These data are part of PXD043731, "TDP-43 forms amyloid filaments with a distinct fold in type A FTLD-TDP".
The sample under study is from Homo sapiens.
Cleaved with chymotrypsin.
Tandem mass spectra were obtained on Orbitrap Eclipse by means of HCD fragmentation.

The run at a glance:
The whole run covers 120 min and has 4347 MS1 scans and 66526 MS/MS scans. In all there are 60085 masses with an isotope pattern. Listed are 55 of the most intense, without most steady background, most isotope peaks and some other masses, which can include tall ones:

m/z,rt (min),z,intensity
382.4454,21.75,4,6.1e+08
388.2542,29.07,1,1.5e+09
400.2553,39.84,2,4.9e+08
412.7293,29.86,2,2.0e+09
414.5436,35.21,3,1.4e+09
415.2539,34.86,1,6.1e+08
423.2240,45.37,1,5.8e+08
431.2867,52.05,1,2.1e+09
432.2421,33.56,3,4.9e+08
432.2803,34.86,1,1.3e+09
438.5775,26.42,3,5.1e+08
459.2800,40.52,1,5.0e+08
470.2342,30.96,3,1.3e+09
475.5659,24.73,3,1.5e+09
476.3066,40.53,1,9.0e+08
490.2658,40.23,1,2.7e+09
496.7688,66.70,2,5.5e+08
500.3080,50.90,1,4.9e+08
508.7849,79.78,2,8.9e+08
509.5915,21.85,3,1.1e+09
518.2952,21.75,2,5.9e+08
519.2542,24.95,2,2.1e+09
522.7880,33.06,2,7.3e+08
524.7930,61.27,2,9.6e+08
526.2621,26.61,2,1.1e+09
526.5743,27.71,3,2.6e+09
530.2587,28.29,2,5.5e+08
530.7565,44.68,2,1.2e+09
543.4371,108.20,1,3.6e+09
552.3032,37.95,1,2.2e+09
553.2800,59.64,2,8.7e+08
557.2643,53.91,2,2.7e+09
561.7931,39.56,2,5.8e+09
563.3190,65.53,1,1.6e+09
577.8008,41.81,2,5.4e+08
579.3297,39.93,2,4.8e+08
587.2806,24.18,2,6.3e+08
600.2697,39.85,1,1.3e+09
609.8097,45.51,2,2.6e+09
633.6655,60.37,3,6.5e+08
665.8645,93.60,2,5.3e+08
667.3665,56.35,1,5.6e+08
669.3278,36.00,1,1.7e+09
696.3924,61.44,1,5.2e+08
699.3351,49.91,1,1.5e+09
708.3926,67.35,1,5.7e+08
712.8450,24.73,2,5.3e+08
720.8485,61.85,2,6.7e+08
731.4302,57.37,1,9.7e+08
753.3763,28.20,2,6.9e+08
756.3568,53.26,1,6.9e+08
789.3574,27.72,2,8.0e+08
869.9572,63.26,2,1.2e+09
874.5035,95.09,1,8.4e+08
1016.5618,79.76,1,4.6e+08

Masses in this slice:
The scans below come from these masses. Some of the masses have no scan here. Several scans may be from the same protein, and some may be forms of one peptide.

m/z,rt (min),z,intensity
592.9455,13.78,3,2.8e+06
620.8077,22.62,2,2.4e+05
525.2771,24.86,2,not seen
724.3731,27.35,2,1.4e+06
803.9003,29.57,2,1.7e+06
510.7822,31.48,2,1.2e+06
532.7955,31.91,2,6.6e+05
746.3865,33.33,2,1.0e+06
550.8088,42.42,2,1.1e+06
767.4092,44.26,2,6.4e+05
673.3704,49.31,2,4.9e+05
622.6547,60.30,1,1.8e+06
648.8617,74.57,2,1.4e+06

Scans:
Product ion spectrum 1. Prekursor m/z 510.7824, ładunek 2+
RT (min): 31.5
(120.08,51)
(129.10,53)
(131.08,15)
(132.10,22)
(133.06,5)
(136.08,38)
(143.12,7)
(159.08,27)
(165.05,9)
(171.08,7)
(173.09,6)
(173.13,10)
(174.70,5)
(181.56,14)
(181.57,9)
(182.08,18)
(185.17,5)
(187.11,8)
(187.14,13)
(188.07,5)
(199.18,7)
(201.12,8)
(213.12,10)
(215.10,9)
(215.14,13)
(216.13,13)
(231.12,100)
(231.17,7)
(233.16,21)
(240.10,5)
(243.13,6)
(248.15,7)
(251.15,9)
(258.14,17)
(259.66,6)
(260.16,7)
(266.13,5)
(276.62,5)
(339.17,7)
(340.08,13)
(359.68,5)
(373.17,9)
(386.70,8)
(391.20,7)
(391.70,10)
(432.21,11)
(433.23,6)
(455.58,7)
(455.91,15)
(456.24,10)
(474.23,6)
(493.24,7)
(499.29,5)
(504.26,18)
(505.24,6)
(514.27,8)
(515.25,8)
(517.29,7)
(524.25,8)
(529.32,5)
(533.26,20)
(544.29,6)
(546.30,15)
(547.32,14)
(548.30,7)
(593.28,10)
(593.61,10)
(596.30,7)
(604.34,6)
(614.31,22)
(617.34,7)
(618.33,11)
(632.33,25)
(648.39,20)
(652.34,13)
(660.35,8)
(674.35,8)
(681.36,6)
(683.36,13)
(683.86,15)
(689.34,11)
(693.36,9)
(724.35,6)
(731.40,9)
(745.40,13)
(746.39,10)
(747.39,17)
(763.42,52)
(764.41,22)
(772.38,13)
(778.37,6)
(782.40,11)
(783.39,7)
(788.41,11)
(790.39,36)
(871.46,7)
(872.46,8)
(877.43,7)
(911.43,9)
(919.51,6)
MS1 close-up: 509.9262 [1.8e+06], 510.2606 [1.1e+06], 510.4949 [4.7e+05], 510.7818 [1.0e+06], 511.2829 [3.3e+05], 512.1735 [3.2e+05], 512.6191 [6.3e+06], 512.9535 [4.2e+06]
Ranking: {"TGVDTSKTVL": "very strong, 99%"}
Source protein: Perilipin-4 (PLIN4, Q96Q06)
Peak assignments: y1 132.10, y2 231.17, y6 648.39, y7 763.42, y9 919.51, b2 159.08, b3 258.14, b4 373.17, b7 689.34, b8 790.39, y7-H2O 745.40, y7-NH3 746.39, b8-H2O 772.38, b8-H2O 2+ 386.70, a2 131.08, int DTSK 432.21

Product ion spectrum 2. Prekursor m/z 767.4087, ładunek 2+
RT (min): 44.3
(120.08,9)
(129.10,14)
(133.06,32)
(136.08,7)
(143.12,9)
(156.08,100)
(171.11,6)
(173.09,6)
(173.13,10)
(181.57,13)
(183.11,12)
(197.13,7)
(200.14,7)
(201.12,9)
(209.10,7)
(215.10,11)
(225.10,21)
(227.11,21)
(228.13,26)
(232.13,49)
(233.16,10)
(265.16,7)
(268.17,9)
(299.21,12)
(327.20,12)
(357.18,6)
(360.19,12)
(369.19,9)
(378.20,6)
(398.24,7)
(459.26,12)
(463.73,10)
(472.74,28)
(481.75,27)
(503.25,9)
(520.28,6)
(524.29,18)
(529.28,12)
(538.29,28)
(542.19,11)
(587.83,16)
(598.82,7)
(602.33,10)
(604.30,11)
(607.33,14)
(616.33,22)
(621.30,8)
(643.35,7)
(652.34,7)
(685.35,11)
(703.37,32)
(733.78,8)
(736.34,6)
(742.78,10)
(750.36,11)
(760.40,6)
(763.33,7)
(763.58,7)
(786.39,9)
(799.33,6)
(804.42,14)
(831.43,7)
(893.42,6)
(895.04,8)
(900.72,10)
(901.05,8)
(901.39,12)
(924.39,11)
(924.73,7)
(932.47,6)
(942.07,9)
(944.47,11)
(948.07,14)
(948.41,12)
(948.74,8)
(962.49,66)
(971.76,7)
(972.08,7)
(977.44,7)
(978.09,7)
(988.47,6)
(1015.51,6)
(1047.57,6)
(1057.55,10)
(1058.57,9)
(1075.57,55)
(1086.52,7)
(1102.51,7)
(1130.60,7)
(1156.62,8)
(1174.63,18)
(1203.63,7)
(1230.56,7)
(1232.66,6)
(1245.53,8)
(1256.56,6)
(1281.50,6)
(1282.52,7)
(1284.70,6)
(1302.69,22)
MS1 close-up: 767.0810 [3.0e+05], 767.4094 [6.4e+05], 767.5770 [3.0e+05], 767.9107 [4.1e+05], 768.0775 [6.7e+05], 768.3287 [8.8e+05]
Ranking: {"TGTKDTVTTGLVGAVN": "very strong, 99%"}
Source protein: Perilipin-4 (PLIN4, Q96Q06)
Peak assignments: y1 133.06, y2 232.13, y4 360.19, y5 459.26, b5 503.25, b6 604.30, b7 703.37, b8 804.42, b10 962.49, b10 2+ 481.75, b11 1075.57, b11 2+ 538.29, b12 1174.63, b12 2+ 587.83, b13 2+ 616.33, b14 1302.69, y2-NH3 215.10, b7-H2O 685.35, b8-H2O 786.39, b10-H2O 944.47, b10-H2O 2+ 472.74, b11-H2O 1057.55, b11-H2O 2+ 529.28, b12-H2O 1156.62, b13-H2O 2+ 607.33, b14-H2O 1284.70, a11 1047.57, int GL-CO 143.12, int GL 171.11, int TV-CO 173.13, int TV-H2O 183.11, int TV 201.12, int VGA 228.13, int GLVG 327.20

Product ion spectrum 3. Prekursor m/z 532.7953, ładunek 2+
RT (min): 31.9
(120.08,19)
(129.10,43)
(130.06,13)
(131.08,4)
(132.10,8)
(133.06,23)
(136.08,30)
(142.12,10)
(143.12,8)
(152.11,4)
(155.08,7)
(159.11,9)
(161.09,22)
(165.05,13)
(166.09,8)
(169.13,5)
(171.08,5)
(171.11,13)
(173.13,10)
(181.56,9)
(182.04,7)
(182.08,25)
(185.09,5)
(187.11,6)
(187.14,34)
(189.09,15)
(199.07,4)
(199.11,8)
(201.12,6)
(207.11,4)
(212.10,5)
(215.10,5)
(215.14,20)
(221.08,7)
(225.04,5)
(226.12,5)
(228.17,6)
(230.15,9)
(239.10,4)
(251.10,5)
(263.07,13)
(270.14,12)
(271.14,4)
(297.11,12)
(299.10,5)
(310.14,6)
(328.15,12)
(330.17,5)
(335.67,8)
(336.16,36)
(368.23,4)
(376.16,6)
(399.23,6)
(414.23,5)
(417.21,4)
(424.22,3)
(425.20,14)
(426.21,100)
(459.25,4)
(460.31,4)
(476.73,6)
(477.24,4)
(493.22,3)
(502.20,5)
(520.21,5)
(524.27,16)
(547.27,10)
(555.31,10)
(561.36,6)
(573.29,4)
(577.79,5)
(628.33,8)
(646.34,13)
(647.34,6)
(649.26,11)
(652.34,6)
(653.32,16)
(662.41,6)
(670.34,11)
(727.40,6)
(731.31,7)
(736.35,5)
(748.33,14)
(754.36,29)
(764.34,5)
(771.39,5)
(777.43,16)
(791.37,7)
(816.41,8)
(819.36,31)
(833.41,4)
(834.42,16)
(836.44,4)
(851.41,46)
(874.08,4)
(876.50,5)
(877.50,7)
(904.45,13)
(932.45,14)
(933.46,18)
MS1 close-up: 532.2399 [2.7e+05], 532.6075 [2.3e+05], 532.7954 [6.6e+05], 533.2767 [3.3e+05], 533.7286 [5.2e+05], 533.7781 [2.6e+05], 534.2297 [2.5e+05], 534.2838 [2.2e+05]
Ranking: {"TSVDTTKTVL": "strong, 90%"}
Source protein: Perilipin-4 (PLIN4, Q96Q06)
Peak assignments: y1 132.10, y4 460.31, y5 561.36, y6 662.41, y7 777.43, y8 876.50, b2 189.09, b8 834.42, b2-H2O 171.08, b3-H2O 270.14, b8-H2O 816.41, a2 161.09

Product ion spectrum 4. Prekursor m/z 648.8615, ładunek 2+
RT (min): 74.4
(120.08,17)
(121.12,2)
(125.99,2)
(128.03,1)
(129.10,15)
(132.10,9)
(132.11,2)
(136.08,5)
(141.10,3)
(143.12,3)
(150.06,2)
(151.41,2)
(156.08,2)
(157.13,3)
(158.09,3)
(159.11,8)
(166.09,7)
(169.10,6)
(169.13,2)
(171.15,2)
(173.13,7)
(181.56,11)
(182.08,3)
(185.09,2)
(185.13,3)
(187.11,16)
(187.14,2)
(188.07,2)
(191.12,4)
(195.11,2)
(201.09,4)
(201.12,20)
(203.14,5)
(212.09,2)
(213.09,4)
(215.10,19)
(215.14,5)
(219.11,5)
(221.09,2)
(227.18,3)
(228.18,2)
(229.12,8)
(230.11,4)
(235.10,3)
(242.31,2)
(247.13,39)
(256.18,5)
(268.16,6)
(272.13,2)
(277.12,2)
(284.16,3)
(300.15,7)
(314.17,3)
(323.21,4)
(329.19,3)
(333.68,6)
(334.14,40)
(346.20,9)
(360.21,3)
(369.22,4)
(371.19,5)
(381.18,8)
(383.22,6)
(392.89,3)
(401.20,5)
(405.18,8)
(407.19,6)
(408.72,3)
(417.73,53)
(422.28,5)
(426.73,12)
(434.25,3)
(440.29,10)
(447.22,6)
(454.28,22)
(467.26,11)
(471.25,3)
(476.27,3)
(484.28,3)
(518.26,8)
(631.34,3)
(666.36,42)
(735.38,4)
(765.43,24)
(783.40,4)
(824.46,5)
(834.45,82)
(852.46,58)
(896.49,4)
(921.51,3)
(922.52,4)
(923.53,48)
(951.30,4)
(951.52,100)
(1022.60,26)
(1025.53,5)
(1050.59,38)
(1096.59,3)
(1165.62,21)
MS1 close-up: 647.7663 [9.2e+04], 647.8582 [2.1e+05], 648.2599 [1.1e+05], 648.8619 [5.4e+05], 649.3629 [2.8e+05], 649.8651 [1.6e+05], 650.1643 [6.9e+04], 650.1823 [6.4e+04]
Ranking: {"RVPTPDVSVVDL": "very strong, 99%"}
Source protein: Glyceraldehyde-3-phosphate dehydrogenase, testis-specific (GAPDHS, O14556)
Peak assignments: y1 132.10, y2 247.13, y3 346.20, b2 256.18, b4 454.28, b6 666.36, b6 2+ 333.68, b7 765.43, b7 2+ 383.22, b8 852.46, b8 2+ 426.73, b9 951.52, b9 2+ 476.27, b10 1050.59, b11 1165.62, y2-H2O 229.12, b8-H2O 834.45, b8-H2O 2+ 417.73, b9-H2O 2+ 467.26, a2 228.18, a8 824.46, a9 923.53, a10 1022.60, int VS-CO 159.11, int VS-H2O 169.10, int PD-CO 185.09, int VS 187.11, int PD 213.09, int DV 215.10, int VVD 314.17, int DVSV 401.20

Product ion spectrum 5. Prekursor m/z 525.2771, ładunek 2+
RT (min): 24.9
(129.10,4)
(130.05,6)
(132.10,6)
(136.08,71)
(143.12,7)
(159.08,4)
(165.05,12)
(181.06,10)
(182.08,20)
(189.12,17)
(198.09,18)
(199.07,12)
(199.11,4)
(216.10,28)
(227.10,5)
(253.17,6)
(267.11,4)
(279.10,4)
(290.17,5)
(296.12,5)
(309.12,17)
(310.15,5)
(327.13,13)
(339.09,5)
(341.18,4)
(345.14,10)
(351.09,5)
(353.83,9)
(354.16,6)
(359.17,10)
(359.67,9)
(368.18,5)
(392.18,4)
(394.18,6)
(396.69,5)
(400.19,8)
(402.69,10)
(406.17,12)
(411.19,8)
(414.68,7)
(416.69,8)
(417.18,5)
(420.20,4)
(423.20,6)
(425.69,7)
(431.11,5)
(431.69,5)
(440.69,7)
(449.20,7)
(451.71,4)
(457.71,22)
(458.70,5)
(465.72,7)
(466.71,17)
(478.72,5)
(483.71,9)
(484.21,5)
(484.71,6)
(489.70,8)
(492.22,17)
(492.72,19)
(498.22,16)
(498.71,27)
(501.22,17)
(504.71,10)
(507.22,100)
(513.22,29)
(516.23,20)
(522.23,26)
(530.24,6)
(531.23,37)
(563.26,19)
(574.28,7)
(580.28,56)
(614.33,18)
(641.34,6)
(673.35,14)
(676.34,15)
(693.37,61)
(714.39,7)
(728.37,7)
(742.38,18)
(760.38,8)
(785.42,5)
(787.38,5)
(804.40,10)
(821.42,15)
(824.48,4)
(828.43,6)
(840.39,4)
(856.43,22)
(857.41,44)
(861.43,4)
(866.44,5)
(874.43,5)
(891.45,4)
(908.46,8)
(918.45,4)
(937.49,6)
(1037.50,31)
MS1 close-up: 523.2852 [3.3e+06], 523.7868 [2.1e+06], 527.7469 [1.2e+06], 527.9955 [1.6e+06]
Ranking: {"TGTKDAVSTGL": "strong, 90%"}
Source protein: Perilipin-4 (PLIN4, Q96Q06)
Peak assignments: y1 132.10, y2 189.12, y3 290.17, b2 159.08, b6 574.28, b7 673.35, b8 760.38, b9 861.43, b10 918.45

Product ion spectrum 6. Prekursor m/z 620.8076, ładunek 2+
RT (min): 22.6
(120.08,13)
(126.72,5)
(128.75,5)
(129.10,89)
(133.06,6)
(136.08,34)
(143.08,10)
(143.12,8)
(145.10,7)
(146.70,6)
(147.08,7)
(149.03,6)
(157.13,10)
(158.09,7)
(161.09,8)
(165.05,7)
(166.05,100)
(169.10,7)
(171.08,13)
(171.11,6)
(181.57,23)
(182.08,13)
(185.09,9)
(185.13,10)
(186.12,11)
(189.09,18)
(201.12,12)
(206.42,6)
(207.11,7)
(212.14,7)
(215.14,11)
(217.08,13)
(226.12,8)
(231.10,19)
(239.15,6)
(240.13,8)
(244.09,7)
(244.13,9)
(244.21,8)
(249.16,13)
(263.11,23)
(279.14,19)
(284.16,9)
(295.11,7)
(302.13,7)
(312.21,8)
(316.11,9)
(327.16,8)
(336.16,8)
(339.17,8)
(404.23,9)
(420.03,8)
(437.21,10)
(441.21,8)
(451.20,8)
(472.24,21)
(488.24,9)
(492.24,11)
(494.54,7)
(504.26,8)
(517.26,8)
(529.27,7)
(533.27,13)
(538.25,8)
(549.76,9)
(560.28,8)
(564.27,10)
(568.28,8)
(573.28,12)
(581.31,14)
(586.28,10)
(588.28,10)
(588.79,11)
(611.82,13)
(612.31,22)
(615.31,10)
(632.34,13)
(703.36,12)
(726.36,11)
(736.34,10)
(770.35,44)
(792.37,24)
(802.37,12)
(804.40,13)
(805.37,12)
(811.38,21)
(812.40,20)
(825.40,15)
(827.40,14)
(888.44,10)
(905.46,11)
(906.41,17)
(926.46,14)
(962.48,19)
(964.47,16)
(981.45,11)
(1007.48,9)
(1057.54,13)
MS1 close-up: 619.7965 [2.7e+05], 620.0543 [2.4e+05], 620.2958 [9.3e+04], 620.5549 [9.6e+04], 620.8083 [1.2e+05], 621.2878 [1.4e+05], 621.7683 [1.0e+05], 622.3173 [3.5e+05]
Ranking: {"TGTKDTVTTGLM[+15.9949]": "strong, 85%", "none of these": "very weak, 15%"}
Source protein: Perilipin-4 (PLIN4, Q96Q06)
Peak assignments: y1 166.05, y2 279.14, y3 336.16, y4 437.21, y5 538.25, b7 703.36, b8 804.40, b9 905.46, b10 962.48, y2-CH4SO 215.14, y9-NH3 964.47, y10-NH3 2+ 533.27, b6-H2O 586.28, b9-NH3 888.44, b11-H2O 1057.54

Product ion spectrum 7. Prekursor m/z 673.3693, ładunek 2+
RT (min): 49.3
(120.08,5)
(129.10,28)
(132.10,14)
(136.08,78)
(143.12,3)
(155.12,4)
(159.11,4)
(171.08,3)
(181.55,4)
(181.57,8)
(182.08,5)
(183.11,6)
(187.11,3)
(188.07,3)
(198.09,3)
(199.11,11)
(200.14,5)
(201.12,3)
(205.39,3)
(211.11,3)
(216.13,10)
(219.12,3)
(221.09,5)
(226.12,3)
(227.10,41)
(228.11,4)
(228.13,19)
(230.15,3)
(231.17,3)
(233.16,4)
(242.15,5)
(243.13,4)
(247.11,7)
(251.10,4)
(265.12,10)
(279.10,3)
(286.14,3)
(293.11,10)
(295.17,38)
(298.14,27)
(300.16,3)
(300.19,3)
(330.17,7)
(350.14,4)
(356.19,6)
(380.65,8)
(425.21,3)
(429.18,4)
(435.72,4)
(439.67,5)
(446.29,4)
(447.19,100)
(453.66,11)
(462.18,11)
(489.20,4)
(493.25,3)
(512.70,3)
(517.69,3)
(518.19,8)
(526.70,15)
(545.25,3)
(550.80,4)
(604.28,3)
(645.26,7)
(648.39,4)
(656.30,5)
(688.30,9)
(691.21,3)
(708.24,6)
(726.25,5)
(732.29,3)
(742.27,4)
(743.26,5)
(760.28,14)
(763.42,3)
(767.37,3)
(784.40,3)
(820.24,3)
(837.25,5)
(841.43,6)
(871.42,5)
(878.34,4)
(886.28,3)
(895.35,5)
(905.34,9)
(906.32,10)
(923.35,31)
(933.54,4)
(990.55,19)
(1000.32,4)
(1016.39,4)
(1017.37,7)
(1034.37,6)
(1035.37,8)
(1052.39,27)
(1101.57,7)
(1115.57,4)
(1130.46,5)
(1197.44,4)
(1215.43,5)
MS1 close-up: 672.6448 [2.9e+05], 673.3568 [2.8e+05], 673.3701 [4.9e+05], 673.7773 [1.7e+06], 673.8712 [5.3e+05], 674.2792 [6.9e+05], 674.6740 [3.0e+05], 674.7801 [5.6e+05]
Ranking: {"GAVQGGLDTTKSVL": "strong, 90%"}
Source protein: Perilipin-4 (PLIN4, Q96Q06)
Peak assignments: y1 132.10, y2 231.17, y4 446.29, y6 648.39, y7 763.42, y9 933.54, y10 990.55, b3 228.13, b4 356.19, b12 1115.57, y3-H2O 300.19, y11-NH3 1101.57, y11-H2O 2+ 550.80, a3 200.14

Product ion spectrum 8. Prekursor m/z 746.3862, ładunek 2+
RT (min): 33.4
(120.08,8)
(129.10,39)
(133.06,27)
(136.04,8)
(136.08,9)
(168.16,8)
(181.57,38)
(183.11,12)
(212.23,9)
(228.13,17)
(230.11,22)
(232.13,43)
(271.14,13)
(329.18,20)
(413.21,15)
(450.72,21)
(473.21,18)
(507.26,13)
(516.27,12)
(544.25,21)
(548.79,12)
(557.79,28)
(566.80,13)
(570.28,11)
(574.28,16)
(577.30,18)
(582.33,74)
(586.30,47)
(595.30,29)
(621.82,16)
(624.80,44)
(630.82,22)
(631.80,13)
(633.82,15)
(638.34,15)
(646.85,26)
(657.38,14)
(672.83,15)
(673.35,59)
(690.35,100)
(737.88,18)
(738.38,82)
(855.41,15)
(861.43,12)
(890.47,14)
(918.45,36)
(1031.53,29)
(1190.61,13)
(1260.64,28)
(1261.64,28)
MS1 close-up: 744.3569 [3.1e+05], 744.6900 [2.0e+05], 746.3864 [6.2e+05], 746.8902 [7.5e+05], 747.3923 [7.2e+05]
Relative to scan 5, this peptide measures about 442.22 Da heavier. The peaks in common include scan 5's b6, b7, b9 and b10.
Ranking: {"TGTKDAVSTGLTGAVN": "very strong, 99%"}
Source protein: Perilipin-4 (PLIN4, Q96Q06)
Peak assignments: y1 133.06, y2 232.13, b6 574.28, b7 673.35, b9 861.43, b10 918.45, b11 1031.53, b11 2+ 516.27, b12 2+ 566.80, b13 2+ 595.30, b14 1260.64, b14 2+ 630.82, b10-H2O 2+ 450.72, b11-H2O 2+ 507.26, b12-H2O 2+ 557.79, b13-H2O 2+ 586.30, b14-H2O 2+ 621.82, int GAV 228.13, int TGA 230.11, int GLTG 329.18, b14 M+1 1261.64

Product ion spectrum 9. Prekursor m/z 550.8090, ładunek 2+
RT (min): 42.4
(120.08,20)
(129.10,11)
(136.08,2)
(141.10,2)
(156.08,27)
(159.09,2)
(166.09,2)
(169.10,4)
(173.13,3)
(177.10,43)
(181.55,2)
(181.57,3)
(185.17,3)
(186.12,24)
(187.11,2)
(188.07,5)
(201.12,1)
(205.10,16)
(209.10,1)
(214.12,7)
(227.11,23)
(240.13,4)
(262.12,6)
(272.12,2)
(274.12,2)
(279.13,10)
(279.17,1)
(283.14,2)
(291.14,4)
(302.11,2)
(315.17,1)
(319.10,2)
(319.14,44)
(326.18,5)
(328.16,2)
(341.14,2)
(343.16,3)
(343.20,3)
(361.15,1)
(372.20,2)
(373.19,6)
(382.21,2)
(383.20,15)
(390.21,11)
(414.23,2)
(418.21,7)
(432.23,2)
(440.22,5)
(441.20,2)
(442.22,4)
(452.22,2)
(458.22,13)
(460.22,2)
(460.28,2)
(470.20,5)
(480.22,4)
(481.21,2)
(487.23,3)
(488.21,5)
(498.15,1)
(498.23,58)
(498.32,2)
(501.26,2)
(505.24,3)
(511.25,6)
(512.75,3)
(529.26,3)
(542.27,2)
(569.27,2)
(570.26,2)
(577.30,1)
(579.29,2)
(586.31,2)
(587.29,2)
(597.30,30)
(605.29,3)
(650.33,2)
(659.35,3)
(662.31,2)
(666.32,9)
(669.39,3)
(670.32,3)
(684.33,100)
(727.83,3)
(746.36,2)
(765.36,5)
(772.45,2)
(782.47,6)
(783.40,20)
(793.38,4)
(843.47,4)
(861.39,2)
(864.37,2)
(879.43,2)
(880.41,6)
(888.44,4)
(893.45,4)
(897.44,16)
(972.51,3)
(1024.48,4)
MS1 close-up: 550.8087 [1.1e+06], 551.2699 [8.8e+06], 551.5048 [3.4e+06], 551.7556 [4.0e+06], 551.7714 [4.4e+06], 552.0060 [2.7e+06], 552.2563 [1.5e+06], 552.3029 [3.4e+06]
Ranking: {"KEAIGAVIHY": "strong, 90%"}
Source protein: Neurochondrin (NCDN, Q9UBB6)
Peak assignments: y2 319.14, y3 432.23, y6 659.35, y7 772.45, y8 843.47, y9 972.51, b7 669.39, b8 782.47, b9 2+ 460.28, b2-H2O 240.13, imm. Y 136.08

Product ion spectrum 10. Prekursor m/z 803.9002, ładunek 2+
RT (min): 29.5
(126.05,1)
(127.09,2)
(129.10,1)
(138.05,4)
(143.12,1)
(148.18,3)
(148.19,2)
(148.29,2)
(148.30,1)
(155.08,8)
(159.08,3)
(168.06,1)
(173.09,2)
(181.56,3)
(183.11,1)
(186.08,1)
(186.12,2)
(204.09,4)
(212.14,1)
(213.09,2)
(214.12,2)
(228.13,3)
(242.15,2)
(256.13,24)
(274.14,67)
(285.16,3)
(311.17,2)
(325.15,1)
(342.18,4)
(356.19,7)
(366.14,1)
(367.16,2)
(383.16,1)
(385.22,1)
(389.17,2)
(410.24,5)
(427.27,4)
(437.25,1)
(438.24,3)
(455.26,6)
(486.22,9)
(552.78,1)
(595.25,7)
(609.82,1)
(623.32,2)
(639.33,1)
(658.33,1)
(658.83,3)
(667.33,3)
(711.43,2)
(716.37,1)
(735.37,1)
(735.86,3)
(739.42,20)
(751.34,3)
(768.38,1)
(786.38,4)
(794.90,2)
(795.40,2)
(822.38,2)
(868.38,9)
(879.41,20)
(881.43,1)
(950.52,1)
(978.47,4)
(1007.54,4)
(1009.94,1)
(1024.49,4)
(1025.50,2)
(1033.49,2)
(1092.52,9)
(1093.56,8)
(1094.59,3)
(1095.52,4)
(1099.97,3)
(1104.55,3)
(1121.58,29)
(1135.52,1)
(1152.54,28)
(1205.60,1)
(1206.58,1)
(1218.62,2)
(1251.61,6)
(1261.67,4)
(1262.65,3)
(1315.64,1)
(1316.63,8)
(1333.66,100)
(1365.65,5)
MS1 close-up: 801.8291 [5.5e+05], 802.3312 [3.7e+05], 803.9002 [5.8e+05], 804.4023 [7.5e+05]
Ranking: no peptide assigned

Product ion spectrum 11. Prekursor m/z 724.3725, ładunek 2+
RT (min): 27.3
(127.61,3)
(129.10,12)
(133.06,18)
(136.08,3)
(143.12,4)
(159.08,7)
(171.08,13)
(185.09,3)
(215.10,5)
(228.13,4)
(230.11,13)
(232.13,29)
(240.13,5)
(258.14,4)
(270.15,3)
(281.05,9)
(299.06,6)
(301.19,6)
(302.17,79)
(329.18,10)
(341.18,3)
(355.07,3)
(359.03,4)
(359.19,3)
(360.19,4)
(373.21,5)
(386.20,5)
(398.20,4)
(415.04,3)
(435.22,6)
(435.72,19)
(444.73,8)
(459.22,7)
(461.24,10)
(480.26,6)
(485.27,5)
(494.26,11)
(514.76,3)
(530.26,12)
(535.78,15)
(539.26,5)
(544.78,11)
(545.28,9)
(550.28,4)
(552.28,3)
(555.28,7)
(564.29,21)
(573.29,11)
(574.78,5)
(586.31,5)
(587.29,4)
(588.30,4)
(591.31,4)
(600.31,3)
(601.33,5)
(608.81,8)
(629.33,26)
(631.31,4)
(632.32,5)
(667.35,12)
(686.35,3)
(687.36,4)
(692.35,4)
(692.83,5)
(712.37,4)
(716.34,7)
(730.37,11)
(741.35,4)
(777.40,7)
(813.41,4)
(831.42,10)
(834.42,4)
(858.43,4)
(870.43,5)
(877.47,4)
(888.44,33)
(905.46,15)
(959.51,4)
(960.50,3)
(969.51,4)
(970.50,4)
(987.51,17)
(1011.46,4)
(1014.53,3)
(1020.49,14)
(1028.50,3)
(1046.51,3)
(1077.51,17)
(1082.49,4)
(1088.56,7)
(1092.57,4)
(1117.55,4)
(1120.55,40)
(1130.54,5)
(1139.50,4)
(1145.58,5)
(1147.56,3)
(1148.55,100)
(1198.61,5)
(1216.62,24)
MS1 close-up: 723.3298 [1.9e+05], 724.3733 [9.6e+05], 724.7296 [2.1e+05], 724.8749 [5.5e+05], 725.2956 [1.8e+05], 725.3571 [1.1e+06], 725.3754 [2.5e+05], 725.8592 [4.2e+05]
Ranking: {"SGAKDAVTTGVTGAVN": "very strong, 99%"}
Source protein: Perilipin-4 (PLIN4, Q96Q06)
Peak assignments: y1 133.06, y2 232.13, y4 360.19, y5 461.24, b5 459.22, b6 530.26, b7 629.33, b8 730.37, b9 831.42, b10 888.44, b10 2+ 444.73, b11 987.51, b11 2+ 494.26, b12 1088.56, b12 2+ 544.78, b13 1145.58, b13 2+ 573.29, b14 1216.62, b14 2+ 608.81, y2-NH3 215.10, b8-H2O 712.37, b9-H2O 813.41, b10-H2O 870.43, b10-H2O 2+ 435.72, b11-H2O 969.51, b12-H2O 2+ 535.78, b13-H2O 2+ 564.29, b14-H2O 1198.61, a7 601.33, a11 959.51, int GAV 228.13, int TGA 230.11, int TGV-H2O 240.13, int TGV 258.14, int VTT 302.17, int VTGA 329.18, int VTTG 359.19, int AVTT 373.21, int AKDA 386.20

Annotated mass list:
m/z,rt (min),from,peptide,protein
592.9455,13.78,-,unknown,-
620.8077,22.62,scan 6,TGTKDTVTTGLM[+15.9949],PLIN4
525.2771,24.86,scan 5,TGTKDAVSTGL,PLIN4
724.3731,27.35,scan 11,SGAKDAVTTGVTGAVN,PLIN4
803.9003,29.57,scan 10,unknown,-
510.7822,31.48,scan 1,TGVDTSKTVL,PLIN4
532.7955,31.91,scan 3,TSVDTTKTVL,PLIN4
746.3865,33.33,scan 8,TGTKDAVSTGLTGAVN,PLIN4
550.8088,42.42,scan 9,KEAIGAVIHY,NCDN
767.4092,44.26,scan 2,TGTKDTVTTGLVGAVN,PLIN4
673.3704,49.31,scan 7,GAVQGGLDTTKSVL,PLIN4
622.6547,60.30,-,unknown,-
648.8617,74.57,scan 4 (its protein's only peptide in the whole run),RVPTPDVSVVDL,GAPDHS (rests on one peptide)

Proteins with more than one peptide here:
- Scans 1, 2, 3, 5, 6, 7, 8 and 11: 8 peptides of Perilipin-4 (PLIN4, Q96Q06). These scans cover residues 232-247, 255-264, 482-495, 595-610, 694-705, 717-726 and 958-973 of its 1371 residues.